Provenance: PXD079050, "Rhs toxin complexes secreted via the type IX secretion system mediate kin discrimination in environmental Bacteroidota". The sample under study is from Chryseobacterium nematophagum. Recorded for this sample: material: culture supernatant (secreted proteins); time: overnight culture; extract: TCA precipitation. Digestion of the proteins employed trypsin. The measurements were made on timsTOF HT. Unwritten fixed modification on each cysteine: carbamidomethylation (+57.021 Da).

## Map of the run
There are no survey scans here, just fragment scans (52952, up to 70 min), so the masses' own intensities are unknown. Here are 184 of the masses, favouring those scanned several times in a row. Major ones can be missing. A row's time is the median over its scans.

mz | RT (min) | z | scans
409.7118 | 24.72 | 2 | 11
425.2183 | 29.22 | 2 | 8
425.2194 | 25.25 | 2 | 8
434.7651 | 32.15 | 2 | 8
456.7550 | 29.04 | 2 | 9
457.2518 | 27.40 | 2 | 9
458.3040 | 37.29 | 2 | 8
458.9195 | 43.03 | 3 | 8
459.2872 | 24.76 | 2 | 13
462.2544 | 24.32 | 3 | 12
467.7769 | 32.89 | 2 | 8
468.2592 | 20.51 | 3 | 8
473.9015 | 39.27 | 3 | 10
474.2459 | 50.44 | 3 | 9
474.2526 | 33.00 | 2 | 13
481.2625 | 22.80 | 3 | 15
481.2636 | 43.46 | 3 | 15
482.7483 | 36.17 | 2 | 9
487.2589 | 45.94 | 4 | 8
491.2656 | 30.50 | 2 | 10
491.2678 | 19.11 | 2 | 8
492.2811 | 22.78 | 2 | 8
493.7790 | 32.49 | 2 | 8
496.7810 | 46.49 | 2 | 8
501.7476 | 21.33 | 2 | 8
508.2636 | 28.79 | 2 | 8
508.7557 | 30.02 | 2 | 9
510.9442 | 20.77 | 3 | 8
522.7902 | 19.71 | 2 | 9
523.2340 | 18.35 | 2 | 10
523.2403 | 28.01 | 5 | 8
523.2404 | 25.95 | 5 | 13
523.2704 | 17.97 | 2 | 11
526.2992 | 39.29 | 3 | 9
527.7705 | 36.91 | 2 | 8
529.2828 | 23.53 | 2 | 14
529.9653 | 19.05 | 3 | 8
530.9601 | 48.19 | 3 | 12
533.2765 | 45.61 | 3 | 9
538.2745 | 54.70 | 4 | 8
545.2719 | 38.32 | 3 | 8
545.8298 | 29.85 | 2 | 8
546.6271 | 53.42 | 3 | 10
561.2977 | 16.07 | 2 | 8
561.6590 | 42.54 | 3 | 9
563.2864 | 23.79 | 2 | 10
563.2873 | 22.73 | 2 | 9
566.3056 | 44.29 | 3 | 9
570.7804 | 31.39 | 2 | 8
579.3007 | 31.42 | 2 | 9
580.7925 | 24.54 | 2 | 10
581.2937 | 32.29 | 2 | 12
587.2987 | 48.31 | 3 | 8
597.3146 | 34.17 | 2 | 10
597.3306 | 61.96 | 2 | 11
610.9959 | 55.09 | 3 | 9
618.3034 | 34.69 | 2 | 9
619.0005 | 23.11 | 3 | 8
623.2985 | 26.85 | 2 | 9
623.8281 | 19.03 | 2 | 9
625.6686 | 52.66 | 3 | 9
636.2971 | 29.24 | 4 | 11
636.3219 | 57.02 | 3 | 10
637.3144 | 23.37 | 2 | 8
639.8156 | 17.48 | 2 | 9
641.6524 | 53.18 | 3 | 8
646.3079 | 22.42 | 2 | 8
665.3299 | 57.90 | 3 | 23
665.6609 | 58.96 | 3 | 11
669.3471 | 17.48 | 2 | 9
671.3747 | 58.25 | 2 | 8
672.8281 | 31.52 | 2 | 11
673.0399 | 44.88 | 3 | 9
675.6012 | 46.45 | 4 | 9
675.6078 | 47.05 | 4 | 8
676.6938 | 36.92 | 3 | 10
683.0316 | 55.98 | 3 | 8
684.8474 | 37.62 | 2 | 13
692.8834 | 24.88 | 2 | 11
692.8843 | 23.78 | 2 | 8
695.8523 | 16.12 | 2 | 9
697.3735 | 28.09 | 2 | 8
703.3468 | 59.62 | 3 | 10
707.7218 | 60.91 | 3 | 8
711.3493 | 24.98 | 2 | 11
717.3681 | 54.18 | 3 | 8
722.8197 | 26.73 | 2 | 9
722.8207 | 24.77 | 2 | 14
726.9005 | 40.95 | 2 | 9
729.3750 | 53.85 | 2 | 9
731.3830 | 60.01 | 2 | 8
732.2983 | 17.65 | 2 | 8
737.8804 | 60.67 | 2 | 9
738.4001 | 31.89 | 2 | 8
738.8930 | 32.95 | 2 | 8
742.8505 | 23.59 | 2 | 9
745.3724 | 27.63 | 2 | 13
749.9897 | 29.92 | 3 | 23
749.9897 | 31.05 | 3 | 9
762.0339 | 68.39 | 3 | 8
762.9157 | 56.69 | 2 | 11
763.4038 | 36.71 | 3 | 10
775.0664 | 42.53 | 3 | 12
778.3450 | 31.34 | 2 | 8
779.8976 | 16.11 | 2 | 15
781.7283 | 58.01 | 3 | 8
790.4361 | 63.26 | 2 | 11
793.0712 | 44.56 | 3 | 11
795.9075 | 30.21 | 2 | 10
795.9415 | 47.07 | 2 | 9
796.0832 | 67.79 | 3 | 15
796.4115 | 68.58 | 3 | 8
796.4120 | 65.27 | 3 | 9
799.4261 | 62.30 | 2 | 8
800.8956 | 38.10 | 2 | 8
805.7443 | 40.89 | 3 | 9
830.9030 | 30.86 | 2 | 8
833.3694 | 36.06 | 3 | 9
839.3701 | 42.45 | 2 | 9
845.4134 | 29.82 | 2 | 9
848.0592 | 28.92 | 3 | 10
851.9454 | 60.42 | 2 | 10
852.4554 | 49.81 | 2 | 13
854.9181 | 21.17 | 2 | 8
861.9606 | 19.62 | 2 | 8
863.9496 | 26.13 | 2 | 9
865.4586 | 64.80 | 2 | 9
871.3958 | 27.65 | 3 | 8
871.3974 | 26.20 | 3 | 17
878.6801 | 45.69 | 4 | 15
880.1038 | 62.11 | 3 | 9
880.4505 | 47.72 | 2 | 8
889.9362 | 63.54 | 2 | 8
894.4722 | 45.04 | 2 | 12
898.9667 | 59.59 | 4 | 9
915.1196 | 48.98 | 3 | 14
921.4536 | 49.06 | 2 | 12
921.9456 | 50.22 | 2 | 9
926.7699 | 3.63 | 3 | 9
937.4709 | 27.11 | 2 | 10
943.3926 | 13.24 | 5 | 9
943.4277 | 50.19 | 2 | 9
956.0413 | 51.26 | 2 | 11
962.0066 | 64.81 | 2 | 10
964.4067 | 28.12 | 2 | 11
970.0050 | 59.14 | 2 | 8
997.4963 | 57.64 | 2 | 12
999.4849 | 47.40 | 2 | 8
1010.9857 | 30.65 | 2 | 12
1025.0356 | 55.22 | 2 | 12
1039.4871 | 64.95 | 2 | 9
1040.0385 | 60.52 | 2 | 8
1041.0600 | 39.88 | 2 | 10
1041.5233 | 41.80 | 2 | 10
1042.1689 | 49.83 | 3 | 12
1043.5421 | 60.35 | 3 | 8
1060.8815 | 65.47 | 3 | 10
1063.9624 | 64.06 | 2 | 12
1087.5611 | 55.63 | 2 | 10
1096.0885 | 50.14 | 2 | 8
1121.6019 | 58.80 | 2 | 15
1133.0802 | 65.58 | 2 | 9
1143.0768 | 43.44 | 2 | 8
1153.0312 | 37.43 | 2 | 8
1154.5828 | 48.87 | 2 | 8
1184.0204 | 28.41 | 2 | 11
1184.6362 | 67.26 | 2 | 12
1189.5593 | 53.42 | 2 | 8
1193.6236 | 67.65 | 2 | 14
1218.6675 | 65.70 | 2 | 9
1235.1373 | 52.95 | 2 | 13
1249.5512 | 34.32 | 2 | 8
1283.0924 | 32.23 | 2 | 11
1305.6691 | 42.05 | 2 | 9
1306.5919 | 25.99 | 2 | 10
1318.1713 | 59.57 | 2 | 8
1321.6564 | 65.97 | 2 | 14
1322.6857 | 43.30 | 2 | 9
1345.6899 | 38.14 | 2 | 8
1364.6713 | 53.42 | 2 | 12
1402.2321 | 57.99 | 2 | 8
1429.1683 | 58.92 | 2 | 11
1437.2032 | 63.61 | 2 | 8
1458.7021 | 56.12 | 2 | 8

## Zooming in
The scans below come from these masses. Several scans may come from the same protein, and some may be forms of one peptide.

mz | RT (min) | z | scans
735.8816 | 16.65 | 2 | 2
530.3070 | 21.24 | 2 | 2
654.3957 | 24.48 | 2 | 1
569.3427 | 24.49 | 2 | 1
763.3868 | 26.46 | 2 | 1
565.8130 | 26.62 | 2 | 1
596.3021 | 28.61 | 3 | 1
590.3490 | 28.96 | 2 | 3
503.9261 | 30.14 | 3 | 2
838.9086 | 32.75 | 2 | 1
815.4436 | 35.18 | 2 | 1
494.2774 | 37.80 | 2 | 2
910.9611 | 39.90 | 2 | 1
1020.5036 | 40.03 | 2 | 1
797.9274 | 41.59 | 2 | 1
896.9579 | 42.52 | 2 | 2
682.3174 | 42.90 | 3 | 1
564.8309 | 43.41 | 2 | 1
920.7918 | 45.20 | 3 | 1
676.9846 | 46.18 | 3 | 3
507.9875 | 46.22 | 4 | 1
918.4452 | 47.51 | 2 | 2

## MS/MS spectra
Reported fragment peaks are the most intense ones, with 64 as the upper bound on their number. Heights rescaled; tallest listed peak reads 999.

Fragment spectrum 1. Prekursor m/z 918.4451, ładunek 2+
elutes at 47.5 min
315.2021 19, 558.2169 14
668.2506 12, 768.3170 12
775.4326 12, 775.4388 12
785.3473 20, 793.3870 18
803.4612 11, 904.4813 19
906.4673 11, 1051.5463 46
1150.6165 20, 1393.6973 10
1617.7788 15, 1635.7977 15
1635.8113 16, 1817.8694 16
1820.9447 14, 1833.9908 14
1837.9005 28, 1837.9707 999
ID: AENQDQVFEFEAIAPK (firm, 99%)
What each peak is: 315.2021 -> y3 +APK, 775.4326 -> y7, 904.4813 -> y8 +E, 1051.5463 -> y9 +F, 1150.6165 -> y10 +V, 1393.6973 -> y12 +DQ, 1635.7977 -> y14 +NQ, 558.2169 -> b5, 785.3473 -> b7 +QV, 1617.7788 -> y14-H2O, 768.3170 -> b7-NH3

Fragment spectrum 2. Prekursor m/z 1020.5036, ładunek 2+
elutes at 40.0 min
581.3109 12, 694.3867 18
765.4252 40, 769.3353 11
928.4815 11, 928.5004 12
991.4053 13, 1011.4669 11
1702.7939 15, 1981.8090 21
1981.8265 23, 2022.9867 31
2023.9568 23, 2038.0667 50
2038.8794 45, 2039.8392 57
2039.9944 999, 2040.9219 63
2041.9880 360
ID: SHIKDLAYTIECFNNSK (good, 90%)
What each peak is: 769.3353 -> y6, 1011.4669 -> y8 +IE, 1702.7939 -> y14, 581.3109 -> b5, 694.3867 -> b6 +L, 765.4252 -> b7 +A, 928.4815 -> b8 +Y, 2039.9944 -> parent

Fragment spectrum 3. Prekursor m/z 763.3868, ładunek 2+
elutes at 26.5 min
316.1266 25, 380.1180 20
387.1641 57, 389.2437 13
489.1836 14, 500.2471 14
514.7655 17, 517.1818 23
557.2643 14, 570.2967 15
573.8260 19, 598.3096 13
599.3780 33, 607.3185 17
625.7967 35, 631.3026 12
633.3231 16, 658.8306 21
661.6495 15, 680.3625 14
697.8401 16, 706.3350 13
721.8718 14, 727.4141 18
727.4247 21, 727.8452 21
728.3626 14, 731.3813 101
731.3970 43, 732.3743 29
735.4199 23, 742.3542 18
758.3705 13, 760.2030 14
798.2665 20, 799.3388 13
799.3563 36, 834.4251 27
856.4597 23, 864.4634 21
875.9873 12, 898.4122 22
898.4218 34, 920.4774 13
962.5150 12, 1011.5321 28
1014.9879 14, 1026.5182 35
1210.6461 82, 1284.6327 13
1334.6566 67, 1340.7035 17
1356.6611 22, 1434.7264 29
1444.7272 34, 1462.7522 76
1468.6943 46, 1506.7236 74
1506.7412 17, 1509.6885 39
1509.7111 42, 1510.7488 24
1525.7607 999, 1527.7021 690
ID: WEALKVENPHM(ox)R (good, 90%)
What each peak is: 799.3563 -> y6, 898.4218 -> y7 +V, 1026.5182 -> y8 +K, 570.2967 -> y9++ +L, 1210.6461 -> y10 +A, 316.1266 -> b2 +WE, 387.1641 -> b3 +A, 500.2471 -> b4 +L, 727.4141 -> b6 +KV, 856.4597 -> b7 +E, 834.4251 -> y7-CH4SO, 962.5150 -> y8-CH4SO, 731.3813 -> parent-CH4SO++, 1525.7607 -> parent

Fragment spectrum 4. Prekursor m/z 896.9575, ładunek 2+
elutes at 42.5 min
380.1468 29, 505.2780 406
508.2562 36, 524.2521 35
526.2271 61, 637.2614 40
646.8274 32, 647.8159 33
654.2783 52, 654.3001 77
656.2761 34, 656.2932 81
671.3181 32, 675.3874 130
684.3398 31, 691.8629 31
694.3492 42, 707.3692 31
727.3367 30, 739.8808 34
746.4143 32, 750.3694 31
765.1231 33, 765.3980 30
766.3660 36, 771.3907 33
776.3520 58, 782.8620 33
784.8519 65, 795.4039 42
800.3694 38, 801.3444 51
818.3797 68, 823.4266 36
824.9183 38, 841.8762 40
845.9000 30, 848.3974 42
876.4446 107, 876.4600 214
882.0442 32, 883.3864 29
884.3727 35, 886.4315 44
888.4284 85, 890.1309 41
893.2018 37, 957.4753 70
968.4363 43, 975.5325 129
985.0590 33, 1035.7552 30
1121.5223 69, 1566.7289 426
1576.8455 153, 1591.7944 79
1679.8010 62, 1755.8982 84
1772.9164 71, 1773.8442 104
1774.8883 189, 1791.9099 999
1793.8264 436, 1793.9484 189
ID: SINNNQFVSNGLPNFK (good, 90%)
What each peak is: 505.2780 -> y4, 675.3874 -> y6 +GL, 876.4600 -> y8 +SN, 975.5325 -> y9 +V, 739.8808 -> y13++, 671.3181 -> b6, 818.3797 -> b7 +F, 526.2271 -> b5-NH3, 654.2783 -> b6-NH3, 800.3694 -> b7-H2O, 801.3444 -> b7-NH3, 888.4284 -> parent-NH3++

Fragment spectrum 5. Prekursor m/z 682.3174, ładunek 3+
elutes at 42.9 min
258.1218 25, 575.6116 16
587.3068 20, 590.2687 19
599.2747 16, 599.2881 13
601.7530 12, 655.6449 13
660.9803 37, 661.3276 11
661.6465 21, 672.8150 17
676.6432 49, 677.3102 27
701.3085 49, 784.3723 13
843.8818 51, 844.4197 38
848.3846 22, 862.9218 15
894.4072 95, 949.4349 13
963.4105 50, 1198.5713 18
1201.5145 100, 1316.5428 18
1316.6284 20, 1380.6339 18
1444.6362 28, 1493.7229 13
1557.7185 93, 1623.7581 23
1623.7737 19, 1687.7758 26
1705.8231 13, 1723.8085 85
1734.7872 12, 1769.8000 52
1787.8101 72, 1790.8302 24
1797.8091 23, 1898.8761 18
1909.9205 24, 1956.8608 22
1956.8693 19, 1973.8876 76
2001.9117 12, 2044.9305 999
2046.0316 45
ID: AWTELKDTHDFFMM(ox)TR (tentative, 55%); alternatively AWTELKDTHDFFM(ox)MTR (tentative, 45%)
What each peak is (top candidate): 701.3085 -> y5, 848.3846 -> y6 +F, 963.4105 -> y7 +D, 1201.5145 -> y9 +TH, 1316.5428 -> y10 +D, 1444.6362 -> y11 +K, 1557.7185 -> y12 +L, 843.8818 -> y13++ +E, 1787.8101 -> y14 +T, 894.4072 -> y14++, 1973.8876 -> y15 +W, 258.1218 -> b2 +AW, 844.4197 -> b7, 599.2747 -> b10++ +THD, 672.8150 -> b11++ +F, 1380.6339 -> y11-CH4SO, 1493.7229 -> y12-CH4SO, 1723.8085 -> y14-CH4SO, 1956.8608 -> y15-NH3, 590.2687 -> b10-H2O++, 660.9803 -> parent-CH4SO+++, 676.6432 -> parent-NH3+++, 2044.9305 -> parent

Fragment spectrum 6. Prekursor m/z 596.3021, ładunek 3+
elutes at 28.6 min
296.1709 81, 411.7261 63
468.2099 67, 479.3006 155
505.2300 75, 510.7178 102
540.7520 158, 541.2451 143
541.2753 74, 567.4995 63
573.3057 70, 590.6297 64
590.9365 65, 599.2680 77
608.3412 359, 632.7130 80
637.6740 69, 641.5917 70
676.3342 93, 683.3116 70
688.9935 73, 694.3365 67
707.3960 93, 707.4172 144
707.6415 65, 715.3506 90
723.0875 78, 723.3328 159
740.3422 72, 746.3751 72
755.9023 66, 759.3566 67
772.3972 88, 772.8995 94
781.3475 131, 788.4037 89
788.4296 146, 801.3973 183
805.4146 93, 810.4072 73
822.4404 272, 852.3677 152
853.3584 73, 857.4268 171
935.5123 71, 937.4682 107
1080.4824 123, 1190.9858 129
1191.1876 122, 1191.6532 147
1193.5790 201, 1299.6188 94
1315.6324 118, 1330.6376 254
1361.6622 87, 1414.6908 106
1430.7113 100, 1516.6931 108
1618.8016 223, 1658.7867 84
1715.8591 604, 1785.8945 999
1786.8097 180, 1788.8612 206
ID: APEKED(-h2o)AEIDVEGFKK (speculative, 35%); alternatively APEKE(-h2o)DAEIDVEGFKK (speculative, 35%); alternatively APE(-h2o)KEDAEIDVEGFKK (speculative, 10%); alternatively APEKEDAE(-h2o)IDVEGFKK (speculative, 5%)
What each peak is (top candidate): 479.3006 -> y4, 608.3412 -> y5 +E, 707.4172 -> y6 +V, 822.4404 -> y7 +D, 411.7261 -> y7++, 935.5123 -> y8 +I, 1361.6622 -> y12, 1618.8016 -> y14 +EK, 1715.8591 -> y15 +P, 723.3328 -> b7, 852.3677 -> b8 +E, 1080.4824 -> b10 +ID, 540.7520 -> b10++, 683.3116 -> b13++ +VEG, 805.4146 -> y7-NH3, 801.3973 -> y14-NH3++, 590.6297 -> parent-NH3+++

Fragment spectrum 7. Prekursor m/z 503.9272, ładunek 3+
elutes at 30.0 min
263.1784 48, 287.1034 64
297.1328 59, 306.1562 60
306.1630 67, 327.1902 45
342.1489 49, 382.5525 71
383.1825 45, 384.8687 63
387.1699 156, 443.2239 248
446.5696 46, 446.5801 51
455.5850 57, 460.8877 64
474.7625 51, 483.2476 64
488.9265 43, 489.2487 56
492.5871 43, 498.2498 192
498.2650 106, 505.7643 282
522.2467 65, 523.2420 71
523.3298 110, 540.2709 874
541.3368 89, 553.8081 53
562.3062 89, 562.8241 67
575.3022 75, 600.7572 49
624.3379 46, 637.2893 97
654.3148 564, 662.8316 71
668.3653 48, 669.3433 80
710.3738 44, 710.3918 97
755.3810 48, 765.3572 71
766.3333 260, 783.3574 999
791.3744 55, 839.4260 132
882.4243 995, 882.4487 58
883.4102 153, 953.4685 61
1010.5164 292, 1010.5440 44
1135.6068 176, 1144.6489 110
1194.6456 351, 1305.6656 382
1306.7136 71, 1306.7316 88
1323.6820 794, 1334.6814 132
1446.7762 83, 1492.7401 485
Compared with scan 3, this peptide measures about 16.00 Da lighter. The peaks in common include that scan's b3. Moved by the same mass, divided by the ion's charge: that scan's y6 to 783.3574, y7 to 882.4243, y8 to 1010.5164, y9++ to 562.3062, y10 to 1194.6456.
ID: WEALKVENPHMR (firm, 99%)
What each peak is: 306.1562 -> y2 +MR, 443.2239 -> y3 +H, 540.2709 -> y4 +P, 654.3148 -> y5 +N, 783.3574 -> y6 +E, 882.4243 -> y7 +V, 1010.5164 -> y8 +K, 505.7643 -> y8++, 562.3062 -> y9++ +L, 1194.6456 -> y10 +A, 1323.6820 -> y11 +E, 387.1699 -> b3 +WEA, 523.2420 -> y4-NH3, 637.2893 -> y5-NH3, 765.3572 -> y6-H2O, 766.3333 -> y6-NH3, 383.1825 -> y6-H2O++, 1305.6656 -> y11-H2O, 306.1630 -> b5-NH3++, 710.3918 -> b6-NH3, 839.4260 -> b7-NH3, 953.4685 -> b8-NH3, 498.2498 -> parent-NH3+++, 755.3810 -> parent++

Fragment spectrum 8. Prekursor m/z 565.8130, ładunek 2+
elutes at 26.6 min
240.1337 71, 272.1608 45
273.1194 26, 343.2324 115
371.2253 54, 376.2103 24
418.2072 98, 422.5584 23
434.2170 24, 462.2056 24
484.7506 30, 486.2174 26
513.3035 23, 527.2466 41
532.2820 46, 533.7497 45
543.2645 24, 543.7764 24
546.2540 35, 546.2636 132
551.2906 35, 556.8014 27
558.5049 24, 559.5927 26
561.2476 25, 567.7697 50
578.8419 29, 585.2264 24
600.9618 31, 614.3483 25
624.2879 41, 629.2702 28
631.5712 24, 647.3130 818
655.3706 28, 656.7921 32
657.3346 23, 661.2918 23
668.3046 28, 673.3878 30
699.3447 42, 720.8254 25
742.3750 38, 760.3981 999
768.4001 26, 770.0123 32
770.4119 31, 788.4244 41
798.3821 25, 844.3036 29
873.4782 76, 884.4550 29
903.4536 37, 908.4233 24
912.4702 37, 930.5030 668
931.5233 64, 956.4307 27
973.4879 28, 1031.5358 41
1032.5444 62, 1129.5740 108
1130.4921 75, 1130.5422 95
ID: no confident match

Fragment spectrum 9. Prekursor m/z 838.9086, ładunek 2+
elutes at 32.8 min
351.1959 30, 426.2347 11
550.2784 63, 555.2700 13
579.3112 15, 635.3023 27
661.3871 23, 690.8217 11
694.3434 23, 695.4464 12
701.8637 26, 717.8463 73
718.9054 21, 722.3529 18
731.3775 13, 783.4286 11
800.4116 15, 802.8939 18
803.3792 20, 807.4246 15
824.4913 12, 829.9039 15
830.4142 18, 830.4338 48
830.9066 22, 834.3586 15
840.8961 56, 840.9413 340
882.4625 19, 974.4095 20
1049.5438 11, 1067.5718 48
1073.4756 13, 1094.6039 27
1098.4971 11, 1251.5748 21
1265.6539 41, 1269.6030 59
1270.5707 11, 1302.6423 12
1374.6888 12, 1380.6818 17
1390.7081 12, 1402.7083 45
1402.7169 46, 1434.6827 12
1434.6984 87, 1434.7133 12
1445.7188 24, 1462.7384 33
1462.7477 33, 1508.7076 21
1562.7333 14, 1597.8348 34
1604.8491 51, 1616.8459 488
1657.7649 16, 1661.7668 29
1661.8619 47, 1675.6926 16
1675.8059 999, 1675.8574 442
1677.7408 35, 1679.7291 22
ID: APEKEDAEIDVEGFK (good, 90%)
What each peak is: 351.1959 -> y3 +GFK, 579.3112 -> y5 +VE, 694.3434 -> y6 +D, 807.4246 -> y7 +I, 1251.5748 -> y11, 1508.7076 -> y13 +EK, 803.3792 -> y14++ +P, 426.2347 -> b4, 555.2700 -> b5 +E, 1098.4971 -> b10, 829.9039 -> parent-H2O++

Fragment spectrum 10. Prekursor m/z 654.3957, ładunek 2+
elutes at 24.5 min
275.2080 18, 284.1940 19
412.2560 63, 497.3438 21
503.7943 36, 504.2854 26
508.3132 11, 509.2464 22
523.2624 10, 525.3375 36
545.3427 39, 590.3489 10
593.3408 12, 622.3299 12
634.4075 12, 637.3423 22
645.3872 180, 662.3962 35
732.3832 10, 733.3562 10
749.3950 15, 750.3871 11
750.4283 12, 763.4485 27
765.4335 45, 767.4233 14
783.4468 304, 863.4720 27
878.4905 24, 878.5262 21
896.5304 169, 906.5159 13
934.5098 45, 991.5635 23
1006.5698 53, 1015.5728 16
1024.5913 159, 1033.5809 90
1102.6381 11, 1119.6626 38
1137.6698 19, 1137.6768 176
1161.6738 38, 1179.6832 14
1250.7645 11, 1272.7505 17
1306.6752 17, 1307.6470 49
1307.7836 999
ID: GIIQIHTGNVKK (firm, 99%)
What each peak is: 275.2080 -> y2 +KK, 545.3427 -> y5 +GNV, 783.4468 -> y7 +HT, 896.5304 -> y8 +I, 1024.5913 -> y9 +Q, 1137.6768 -> y10 +I, 1250.7645 -> y11 +I, 284.1940 -> b3 +GII, 412.2560 -> b4 +Q, 525.3375 -> b5 +I, 662.3962 -> b6 +H, 763.4485 -> b7 +T, 934.5098 -> b9 +GN, 1033.5809 -> b10 +V, 1161.6738 -> b11 +K, 765.4335 -> y7-H2O, 878.5262 -> y8-H2O, 1006.5698 -> y9-H2O, 503.7943 -> y9-H2O++, 504.2854 -> y9-NH3++, 1119.6626 -> y10-H2O, 508.3132 -> b5-NH3, 1015.5728 -> b10-H2O, 497.3438 -> a5, 634.4075 -> a6, 906.5159 -> a9, 645.3872 -> parent-H2O++, 1307.7836 -> parent

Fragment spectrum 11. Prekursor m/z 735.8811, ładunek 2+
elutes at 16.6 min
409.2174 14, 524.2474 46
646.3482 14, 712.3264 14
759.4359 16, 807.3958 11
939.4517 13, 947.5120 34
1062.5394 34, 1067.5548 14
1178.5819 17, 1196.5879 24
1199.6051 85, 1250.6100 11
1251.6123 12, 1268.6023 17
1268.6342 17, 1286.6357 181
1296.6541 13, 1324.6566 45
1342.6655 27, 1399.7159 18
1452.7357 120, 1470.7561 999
ID: ALSHDSTLNKEQK (firm, 99%)
What each peak is: 646.3482 -> y5, 759.4359 -> y6 +L, 947.5120 -> y8 +ST, 1062.5394 -> y9 +D, 1199.6051 -> y10 +H, 1286.6357 -> y11 +S, 1399.7159 -> y12 +L, 409.2174 -> b4, 524.2474 -> b5 +D, 712.3264 -> b7 +ST, 939.4517 -> b9 +LN, 1067.5548 -> b10 +K, 1196.5879 -> b11 +E, 1324.6566 -> b12 +Q, 1268.6342 -> y11-H2O, 807.3958 -> b8-H2O, 1178.5819 -> b11-H2O, 1296.6541 -> a12, 1470.7561 -> parent

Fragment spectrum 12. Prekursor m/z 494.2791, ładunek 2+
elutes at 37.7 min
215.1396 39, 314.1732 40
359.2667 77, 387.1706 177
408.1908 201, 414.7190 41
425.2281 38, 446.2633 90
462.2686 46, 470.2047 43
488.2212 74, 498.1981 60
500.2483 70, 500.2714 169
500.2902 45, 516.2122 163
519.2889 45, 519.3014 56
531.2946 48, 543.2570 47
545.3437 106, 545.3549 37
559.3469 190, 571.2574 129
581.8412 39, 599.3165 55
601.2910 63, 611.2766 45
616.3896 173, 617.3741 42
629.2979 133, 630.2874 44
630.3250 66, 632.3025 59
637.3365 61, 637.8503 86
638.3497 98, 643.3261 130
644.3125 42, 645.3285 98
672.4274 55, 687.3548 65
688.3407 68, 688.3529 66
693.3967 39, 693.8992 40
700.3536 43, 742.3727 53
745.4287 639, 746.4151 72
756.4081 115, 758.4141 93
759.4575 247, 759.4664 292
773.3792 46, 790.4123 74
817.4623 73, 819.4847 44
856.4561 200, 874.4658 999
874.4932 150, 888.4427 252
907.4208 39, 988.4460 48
ID: IEEAWIVK (firm, 99%)
What each peak is: 359.2667 -> y3 +IVK, 545.3437 -> y4 +W, 616.3896 -> y5 +A, 745.4287 -> y6 +E, 874.4658 -> y7 +E, 629.2979 -> b5, 742.3727 -> b6 +I, 856.4561 -> y7-H2O, 611.2766 -> b5-H2O, 215.1396 -> a2, 387.1706 -> internal EAW, 500.2483 -> internal EAWI, 516.2122 -> internal EEAW

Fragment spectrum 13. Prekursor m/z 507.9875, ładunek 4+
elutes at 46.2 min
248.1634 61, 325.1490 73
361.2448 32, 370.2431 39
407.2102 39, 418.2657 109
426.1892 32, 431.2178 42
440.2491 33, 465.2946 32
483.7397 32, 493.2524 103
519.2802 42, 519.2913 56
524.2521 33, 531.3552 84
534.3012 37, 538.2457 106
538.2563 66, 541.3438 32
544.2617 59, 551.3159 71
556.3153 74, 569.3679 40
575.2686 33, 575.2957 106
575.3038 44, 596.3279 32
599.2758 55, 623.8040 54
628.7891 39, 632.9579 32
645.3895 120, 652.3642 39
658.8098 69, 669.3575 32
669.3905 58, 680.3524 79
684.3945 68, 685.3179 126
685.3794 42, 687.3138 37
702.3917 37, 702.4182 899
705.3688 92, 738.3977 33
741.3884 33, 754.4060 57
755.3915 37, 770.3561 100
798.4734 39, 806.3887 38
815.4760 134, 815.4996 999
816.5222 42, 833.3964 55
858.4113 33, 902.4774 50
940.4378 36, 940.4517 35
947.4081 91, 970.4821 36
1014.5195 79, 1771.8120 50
ID: AWTELKDTHDFFMMTR (good, 90%)
What each peak is: 407.2102 -> y3 +MTR, 538.2457 -> y4 +M, 685.3179 -> y5 +F, 947.4081 -> y7 +DF, 1771.8120 -> y14, 599.2758 -> b10++

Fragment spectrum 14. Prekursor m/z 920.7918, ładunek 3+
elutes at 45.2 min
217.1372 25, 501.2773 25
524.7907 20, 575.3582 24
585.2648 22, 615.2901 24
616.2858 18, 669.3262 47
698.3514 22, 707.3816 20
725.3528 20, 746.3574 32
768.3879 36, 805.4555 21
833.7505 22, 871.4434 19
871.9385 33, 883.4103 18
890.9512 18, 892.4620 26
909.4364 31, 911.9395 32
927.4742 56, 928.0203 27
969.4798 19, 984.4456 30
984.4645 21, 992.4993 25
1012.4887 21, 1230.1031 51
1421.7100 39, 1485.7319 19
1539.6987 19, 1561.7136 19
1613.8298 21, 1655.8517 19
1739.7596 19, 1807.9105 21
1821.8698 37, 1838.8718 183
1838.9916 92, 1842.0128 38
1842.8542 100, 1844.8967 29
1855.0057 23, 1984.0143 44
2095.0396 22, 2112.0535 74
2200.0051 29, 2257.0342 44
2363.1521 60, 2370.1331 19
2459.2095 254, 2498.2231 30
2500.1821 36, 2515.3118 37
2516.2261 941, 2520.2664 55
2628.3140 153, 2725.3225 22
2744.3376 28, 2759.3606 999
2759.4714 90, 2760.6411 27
ID: MIGPSYQEIADKYSEKDTEMLALK (good, 90%)
What each peak is: 575.3582 -> y5, 805.4555 -> y7 +TE, 524.7907 -> y9++ +KD, 871.4434 -> y15++, 1984.0143 -> y17 +EI, 992.4993 -> y17++, 2112.0535 -> y18 +Q, 2459.2095 -> y21 +PSY, 1230.1031 -> y21++, 2516.2261 -> y22 +G, 2095.0396 -> y18-NH3, 2498.2231 -> y22-H2O, 911.9395 -> b16-H2O++, 217.1372 -> a2, 871.9385 -> y15++ M+1

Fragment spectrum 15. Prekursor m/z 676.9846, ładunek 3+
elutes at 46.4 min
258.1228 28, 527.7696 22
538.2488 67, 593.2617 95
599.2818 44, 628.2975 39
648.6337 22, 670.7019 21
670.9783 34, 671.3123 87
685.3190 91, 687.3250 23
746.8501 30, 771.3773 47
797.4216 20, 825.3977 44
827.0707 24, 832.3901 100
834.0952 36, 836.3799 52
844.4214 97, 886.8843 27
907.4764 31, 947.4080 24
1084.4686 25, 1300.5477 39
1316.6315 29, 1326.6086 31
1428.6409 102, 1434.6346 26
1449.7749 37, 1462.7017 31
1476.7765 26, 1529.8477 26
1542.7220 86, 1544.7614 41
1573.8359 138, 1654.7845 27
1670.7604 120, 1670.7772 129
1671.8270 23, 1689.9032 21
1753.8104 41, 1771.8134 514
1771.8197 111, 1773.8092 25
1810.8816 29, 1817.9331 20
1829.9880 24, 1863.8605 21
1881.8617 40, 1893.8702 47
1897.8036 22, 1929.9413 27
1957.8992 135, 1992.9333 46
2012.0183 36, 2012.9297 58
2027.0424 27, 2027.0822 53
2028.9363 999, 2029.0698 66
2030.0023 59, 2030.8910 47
The same neutral mass as scan 13, in a different charge state and at about the same time. The peaks in common include scan 13's b10++, y4, y5, y7 and y14.
ID: AWTELKDTHDFFMMTR (firm, 99%)
What each peak is: 538.2488 -> y4, 685.3190 -> y5 +F, 832.3901 -> y6 +F, 947.4080 -> y7 +D, 1084.4686 -> y8 +H, 593.2617 -> y9++ +T, 1300.5477 -> y10 +D, 1428.6409 -> y11 +K, 771.3773 -> y12++ +L, 1670.7604 -> y13 +E, 1771.8134 -> y14 +T, 1957.8992 -> y15 +W, 258.1228 -> b2 +AW, 844.4214 -> b7, 599.2818 -> b10++ +THD, 1753.8104 -> y14-H2O, 1326.6086 -> b11-H2O, 670.9783 -> parent-H2O+++, 671.3123 -> parent-NH3+++, 2028.9363 -> parent

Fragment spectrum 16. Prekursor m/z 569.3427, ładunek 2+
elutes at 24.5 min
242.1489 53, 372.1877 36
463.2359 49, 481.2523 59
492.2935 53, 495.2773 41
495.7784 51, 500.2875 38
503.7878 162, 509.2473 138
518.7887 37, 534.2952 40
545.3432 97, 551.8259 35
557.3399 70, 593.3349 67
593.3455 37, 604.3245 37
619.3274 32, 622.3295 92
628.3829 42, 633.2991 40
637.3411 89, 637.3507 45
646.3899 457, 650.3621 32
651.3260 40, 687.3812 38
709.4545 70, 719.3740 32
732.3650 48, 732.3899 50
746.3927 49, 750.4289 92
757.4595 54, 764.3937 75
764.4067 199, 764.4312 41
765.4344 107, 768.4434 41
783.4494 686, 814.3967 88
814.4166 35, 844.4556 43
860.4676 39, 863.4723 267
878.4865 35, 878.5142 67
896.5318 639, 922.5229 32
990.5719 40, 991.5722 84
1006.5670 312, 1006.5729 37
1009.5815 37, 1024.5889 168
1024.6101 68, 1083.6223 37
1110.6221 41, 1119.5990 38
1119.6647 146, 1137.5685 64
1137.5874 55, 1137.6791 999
Against scan 10, the neutral mass is about 170.11 Da lighter. Recurring here: scan 10's y5, y7, y8 and y9. Moved by the same mass: scan 10's b4 to 242.1489 (b2 here), b6 to 492.2935 (b4 here), b7 to 593.3455 (b5 here), b9 to 764.4067 (b7 here), b10 to 863.4723 (b8 here).
ID: IQIHTGNVKK (firm, 99%)
What each peak is: 545.3432 -> y5, 646.3899 -> y6 +T, 783.4494 -> y7 +H, 896.5318 -> y8 +I, 1024.5889 -> y9 +Q, 242.1489 -> b2 +IQ, 492.2935 -> b4 +IH, 593.3455 -> b5 +T, 650.3621 -> b6 +G, 764.4067 -> b7 +N, 863.4723 -> b8 +V, 991.5722 -> b9 +K, 628.3829 -> y6-H2O, 765.4344 -> y7-H2O, 878.5142 -> y8-H2O, 1006.5729 -> y9-H2O, 503.7878 -> y9-H2O++, 746.3927 -> b7-H2O, 1137.6791 -> parent, 372.1877 -> internal TGNV

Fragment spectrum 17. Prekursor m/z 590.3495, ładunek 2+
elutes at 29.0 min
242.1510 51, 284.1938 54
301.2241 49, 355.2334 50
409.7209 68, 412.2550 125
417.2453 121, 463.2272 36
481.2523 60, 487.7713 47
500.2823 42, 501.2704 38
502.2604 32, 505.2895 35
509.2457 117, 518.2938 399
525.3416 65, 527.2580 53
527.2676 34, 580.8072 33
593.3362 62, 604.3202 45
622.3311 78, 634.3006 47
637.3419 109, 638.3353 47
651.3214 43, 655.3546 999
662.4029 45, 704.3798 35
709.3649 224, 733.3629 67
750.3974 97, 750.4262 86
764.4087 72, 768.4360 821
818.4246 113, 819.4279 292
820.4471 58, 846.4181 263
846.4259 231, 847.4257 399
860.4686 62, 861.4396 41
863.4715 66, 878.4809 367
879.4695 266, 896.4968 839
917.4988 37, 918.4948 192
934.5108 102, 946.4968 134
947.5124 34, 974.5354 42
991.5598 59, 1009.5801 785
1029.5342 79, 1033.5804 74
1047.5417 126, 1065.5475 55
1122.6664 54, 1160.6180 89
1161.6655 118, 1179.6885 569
Compared with scan 10, the neutral mass is about 128.09 Da lighter. Shared peaks include scan 10's b3, b4, b5, b6, b9 and b10. Moved by the same mass: scan 10's y5 to 417.2453 (y4 here), y7 to 655.3546 (y6 here), y8 to 768.4360 (y7 here), y9 to 896.4968 (y8 here), y10 to 1009.5801 (y9 here).
ID: GIIQIHTGNVK (firm, 99%)
What each peak is: 417.2453 -> y4, 518.2938 -> y5 +T, 655.3546 -> y6 +H, 768.4360 -> y7 +I, 896.4968 -> y8 +Q, 1009.5801 -> y9 +I, 505.2895 -> y9++, 1122.6664 -> y10 +I, 284.1938 -> b3 +GII, 412.2550 -> b4 +Q, 525.3416 -> b5 +I, 662.4029 -> b6 +H, 934.5108 -> b9 +TGN, 1033.5804 -> b10 +V, 500.2823 -> y5-H2O, 501.2704 -> y5-NH3, 637.3419 -> y6-H2O, 750.4262 -> y7-H2O, 878.4809 -> y8-H2O, 879.4695 -> y8-NH3, 991.5598 -> y9-H2O, 1179.6885 -> parent, 242.1510 -> internal IQ, 355.2334 -> internal IIQ

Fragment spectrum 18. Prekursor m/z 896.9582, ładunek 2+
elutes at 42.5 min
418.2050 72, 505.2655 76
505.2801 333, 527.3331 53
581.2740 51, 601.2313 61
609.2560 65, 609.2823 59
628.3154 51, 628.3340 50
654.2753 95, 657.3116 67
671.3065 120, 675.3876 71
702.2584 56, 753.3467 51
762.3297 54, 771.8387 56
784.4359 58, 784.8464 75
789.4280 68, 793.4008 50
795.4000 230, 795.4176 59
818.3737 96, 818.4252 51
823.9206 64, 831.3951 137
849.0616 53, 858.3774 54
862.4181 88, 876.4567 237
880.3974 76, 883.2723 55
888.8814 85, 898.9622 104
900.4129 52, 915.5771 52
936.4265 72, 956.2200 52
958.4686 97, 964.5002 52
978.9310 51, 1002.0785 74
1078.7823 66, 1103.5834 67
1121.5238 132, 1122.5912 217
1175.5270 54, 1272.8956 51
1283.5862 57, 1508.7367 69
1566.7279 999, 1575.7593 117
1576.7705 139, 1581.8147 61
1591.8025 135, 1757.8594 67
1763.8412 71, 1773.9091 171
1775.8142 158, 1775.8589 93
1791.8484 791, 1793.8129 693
The same precursor as scan 4 and at about the same time. The peaks in common include that scan's b6, b7, y4, y6 and y8.
ID: SINNNQFVSNGLPNFK (good, 90%)
What each peak is: 505.2801 -> y4, 675.3876 -> y6 +GL, 789.4280 -> y7 +N, 876.4567 -> y8 +S, 1122.5912 -> y10 +FV, 671.3065 -> b6, 818.3737 -> b7 +F, 1175.5270 -> b11, 1575.7593 -> y14-NH3, 654.2753 -> b6-NH3, 900.4129 -> b8-NH3, 1576.7705 -> y14-NH3 M+1

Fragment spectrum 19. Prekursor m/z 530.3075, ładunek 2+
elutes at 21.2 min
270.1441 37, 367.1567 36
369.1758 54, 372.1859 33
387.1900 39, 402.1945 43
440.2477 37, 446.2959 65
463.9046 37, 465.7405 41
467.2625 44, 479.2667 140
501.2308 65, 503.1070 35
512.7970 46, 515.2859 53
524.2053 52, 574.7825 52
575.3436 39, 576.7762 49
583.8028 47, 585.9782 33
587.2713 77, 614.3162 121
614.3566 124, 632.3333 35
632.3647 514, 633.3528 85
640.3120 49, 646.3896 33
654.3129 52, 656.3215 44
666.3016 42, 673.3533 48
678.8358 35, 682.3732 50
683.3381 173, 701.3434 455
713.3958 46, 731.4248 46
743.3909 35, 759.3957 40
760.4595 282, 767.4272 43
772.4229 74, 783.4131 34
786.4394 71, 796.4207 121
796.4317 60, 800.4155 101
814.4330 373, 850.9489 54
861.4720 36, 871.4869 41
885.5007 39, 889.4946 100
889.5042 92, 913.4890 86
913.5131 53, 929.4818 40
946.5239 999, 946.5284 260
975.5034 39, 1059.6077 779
ID: IGEKGESIVK (firm, 99%)
What each peak is: 446.2959 -> y4, 575.3436 -> y5 +E, 632.3647 -> y6 +G, 760.4595 -> y7 +K, 889.4946 -> y8 +E, 946.5239 -> y9 +G, 614.3162 -> b6, 701.3434 -> b7 +S, 814.4330 -> b8 +I, 913.4890 -> b9 +V, 614.3566 -> y6-H2O, 871.4869 -> y8-H2O, 929.4818 -> y9-NH3, 467.2625 -> b5-H2O, 683.3381 -> b7-H2O, 796.4207 -> b8-H2O, 673.3533 -> a7, 786.4394 -> a8, 885.5007 -> a9, 1059.6077 -> parent, 372.1859 -> internal GEKG, 387.1900 -> internal GESI

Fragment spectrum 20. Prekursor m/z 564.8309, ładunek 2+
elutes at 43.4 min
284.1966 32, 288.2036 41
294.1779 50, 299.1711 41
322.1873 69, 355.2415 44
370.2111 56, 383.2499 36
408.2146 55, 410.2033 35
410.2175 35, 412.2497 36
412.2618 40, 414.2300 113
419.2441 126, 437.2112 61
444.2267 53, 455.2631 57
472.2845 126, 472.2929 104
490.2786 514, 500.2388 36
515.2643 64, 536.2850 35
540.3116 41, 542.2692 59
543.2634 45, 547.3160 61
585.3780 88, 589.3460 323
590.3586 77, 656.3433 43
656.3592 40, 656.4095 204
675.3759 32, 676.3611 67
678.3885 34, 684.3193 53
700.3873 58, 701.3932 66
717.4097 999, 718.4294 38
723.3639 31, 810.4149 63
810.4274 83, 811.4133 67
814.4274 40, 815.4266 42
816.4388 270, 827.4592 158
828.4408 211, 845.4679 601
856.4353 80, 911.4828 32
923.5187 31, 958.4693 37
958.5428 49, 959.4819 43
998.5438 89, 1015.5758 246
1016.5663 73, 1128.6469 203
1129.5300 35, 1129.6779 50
ID: IGLQQVAMLR (firm, 99%)
What each peak is: 288.2036 -> y2 +LR, 419.2441 -> y3 +M, 490.2786 -> y4 +A, 589.3460 -> y5 +V, 717.4097 -> y6 +Q, 845.4679 -> y7 +Q, 958.5428 -> y8 +L, 1015.5758 -> y9 +G, 284.1966 -> b3 +IGL, 412.2497 -> b4 +Q, 540.3116 -> b5 +Q, 700.3873 -> y6-NH3, 828.4408 -> y7-NH3, 998.5438 -> y9-NH3, 299.1711 -> internal GLQ, 370.2111 -> internal LQQ

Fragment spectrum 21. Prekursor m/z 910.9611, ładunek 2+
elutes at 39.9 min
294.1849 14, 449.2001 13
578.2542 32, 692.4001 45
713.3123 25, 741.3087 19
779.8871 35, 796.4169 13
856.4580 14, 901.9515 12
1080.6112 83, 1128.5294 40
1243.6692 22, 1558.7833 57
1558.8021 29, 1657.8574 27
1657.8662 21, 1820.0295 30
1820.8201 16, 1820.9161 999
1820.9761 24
ID: YVGEEYPKYPSTLFK (firm, 99%)
What each peak is: 294.1849 -> y2 +FK, 692.4001 -> y6, 1080.6112 -> y9 +PKY, 1243.6692 -> y10 +Y, 1558.7833 -> y13 +GEE, 779.8871 -> y13++, 1657.8574 -> y14 +V, 449.2001 -> b4, 578.2542 -> b5 +E, 741.3087 -> b6 +Y, 713.3123 -> a6, 901.9515 -> parent-H2O++, 1820.9161 -> parent

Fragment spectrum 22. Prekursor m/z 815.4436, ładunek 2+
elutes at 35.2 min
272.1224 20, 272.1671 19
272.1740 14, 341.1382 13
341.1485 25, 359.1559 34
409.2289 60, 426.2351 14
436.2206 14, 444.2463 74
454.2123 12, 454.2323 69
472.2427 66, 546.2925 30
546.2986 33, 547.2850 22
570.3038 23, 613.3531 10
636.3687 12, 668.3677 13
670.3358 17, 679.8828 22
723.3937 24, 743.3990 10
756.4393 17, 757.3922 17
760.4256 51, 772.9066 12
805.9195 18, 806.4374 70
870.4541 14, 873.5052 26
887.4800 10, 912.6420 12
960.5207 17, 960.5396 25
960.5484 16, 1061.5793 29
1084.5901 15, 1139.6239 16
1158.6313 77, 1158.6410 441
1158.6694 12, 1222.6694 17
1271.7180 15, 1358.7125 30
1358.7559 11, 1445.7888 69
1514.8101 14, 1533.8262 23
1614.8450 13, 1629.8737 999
ID: PSSSLPTSLTIHHPR (firm, 99%)
What each peak is: 272.1740 -> y2 +PR, 409.2289 -> y3 +H, 546.2925 -> y4 +H, 760.4256 -> y6 +TI, 873.5052 -> y7 +L, 960.5396 -> y8 +S, 1061.5793 -> y9 +T, 1158.6410 -> y10 +P, 1271.7180 -> y11 +L, 636.3687 -> y11++, 1358.7559 -> y12 +S, 679.8828 -> y12++, 1445.7888 -> y13 +S, 723.3937 -> y13++, 272.1224 -> b3 +PSS, 359.1559 -> b4 +S, 472.2427 -> b5 +L, 670.3358 -> b7 +PT, 870.4541 -> b9 +SL, 1084.5901 -> b11 +TI, 1358.7125 -> b13 +HH, 743.3990 -> y6-NH3, 1514.8101 -> y14-H2O, 341.1485 -> b4-H2O, 454.2323 -> b5-H2O, 444.2463 -> a5, 806.4374 -> parent-H2O++, 1629.8737 -> parent, 613.3531 -> internal PTSLTI

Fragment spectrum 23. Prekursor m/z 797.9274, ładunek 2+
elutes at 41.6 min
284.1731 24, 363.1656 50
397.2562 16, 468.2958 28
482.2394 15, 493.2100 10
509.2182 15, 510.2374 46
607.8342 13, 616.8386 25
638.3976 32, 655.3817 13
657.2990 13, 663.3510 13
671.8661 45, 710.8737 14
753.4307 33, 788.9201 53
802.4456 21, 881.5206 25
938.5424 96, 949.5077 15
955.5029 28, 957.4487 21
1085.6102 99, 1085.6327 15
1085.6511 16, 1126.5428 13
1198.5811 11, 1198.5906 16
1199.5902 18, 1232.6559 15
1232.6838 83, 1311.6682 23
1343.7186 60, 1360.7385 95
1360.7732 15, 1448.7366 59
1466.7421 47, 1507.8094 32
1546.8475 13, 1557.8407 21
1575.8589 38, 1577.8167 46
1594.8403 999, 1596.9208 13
ID: SFQFFGKDGLALHK (firm, 99%)
What each peak is: 284.1731 -> y2 +HK, 397.2562 -> y3 +L, 468.2958 -> y4 +A, 638.3976 -> y6 +GL, 753.4307 -> y7 +D, 881.5206 -> y8 +K, 938.5424 -> y9 +G, 1085.6102 -> y10 +F, 1232.6838 -> y11 +F, 616.8386 -> y11++, 1360.7385 -> y12 +Q, 1507.8094 -> y13 +F, 363.1656 -> b3 +SFQ, 510.2374 -> b4 +F, 657.2990 -> b5 +F, 957.4487 -> b8 +GKD, 1198.5906 -> b11 +GLA, 1311.6682 -> b12 +L, 1448.7366 -> b13 +H, 607.8342 -> y11-H2O++, 1343.7186 -> y12-NH3, 671.8661 -> y12-H2O++, 493.2100 -> b4-NH3, 482.2394 -> a4, 788.9201 -> parent-H2O++, 1594.8403 -> parent, 1199.5902 -> b11 M+1

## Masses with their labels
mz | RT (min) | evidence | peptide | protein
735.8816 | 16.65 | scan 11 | ALSHDSTLNKEQK | MotA/TolQ/ExbB proton channel family protein (A0A3M7L9H4)
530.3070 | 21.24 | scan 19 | IGEKGESIVK | GAPS4 PD-(D/E)XK nuclease domain-containing protein (A0A3M7LCG1)
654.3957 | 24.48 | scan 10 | GIIQIHTGNVKK | Hemin-degrading factor (A0A3M7L732)
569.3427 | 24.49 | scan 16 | IQIHTGNVKK | Hemin-degrading factor (A0A3M7L732)
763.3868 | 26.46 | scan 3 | WEALKVENPHM(ox)R | Hemin-degrading factor (A0A3M7L732)
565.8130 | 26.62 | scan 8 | not assigned | -
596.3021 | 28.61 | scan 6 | APEKED(-h2o)AEIDVEGFKK (site uncertain) | Hemin-degrading factor (A0A3M7L732)
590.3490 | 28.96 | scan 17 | GIIQIHTGNVK | Hemin-degrading factor (A0A3M7L732)
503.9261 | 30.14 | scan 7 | WEALKVENPHMR | Hemin-degrading factor (A0A3M7L732)
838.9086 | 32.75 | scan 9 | APEKEDAEIDVEGFK | Hemin-degrading factor (A0A3M7L732)
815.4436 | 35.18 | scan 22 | PSSSLPTSLTIHHPR | DSG1 of Homo sapiens, a contaminant
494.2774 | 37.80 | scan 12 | IEEAWIVK | Hemin-degrading factor (A0A3M7L732)
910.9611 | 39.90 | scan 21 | YVGEEYPKYPSTLFK | GAPS4 PD-(D/E)XK nuclease domain-containing protein (A0A3M7LCG1)
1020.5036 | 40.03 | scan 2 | SHIKDLAYTIECFNNSK | GAPS4 PD-(D/E)XK nuclease domain-containing protein (A0A3M7LCG1)
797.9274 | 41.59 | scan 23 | SFQFFGKDGLALHK | Hemin-degrading factor (A0A3M7L732)
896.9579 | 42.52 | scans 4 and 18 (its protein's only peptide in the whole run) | SINNNQFVSNGLPNFK | Protein glutaminase domain-containing protein (A0A3M7LCN2) (rests on one peptide)
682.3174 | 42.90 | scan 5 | AWTELKDTHDFFMM(ox)TR (site uncertain) | Hemin-degrading factor (A0A3M7L732)
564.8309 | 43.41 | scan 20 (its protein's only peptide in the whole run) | IGLQQVAMLR | DUF885 domain-containing protein (A0A3M7TDA2) (rests on one peptide)
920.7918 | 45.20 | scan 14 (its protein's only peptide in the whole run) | MIGPSYQEIADKYSEKDTEMLALK | Cytochrome C (A0A3M7TGM5) (rests on one peptide)
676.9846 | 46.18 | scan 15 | AWTELKDTHDFFMMTR | Hemin-degrading factor (A0A3M7L732)
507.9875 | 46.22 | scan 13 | AWTELKDTHDFFMMTR | Hemin-degrading factor (A0A3M7L732)
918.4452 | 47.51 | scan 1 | AENQDQVFEFEAIAPK | Hemin-degrading factor (A0A3M7L732)

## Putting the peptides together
- Scans 1, 3, 5, 6, 7, 9, 10, 12, 13, 15, 16, 17 and 23: 10 peptides of Hemin-degrading factor (D1632_13115, A0A3M7L732). These scans cover residues 12-23, 124-137, 158-205, 253-264 and 288-295 of its 342 residues.
- Scans 2, 19 and 21: 3 peptides of GAPS4 PD-(D/E)XK nuclease domain-containing protein (D1632_05490, A0A3M7LCG1). These scans cover residues 8-17 and 81-112 of its 312 residues.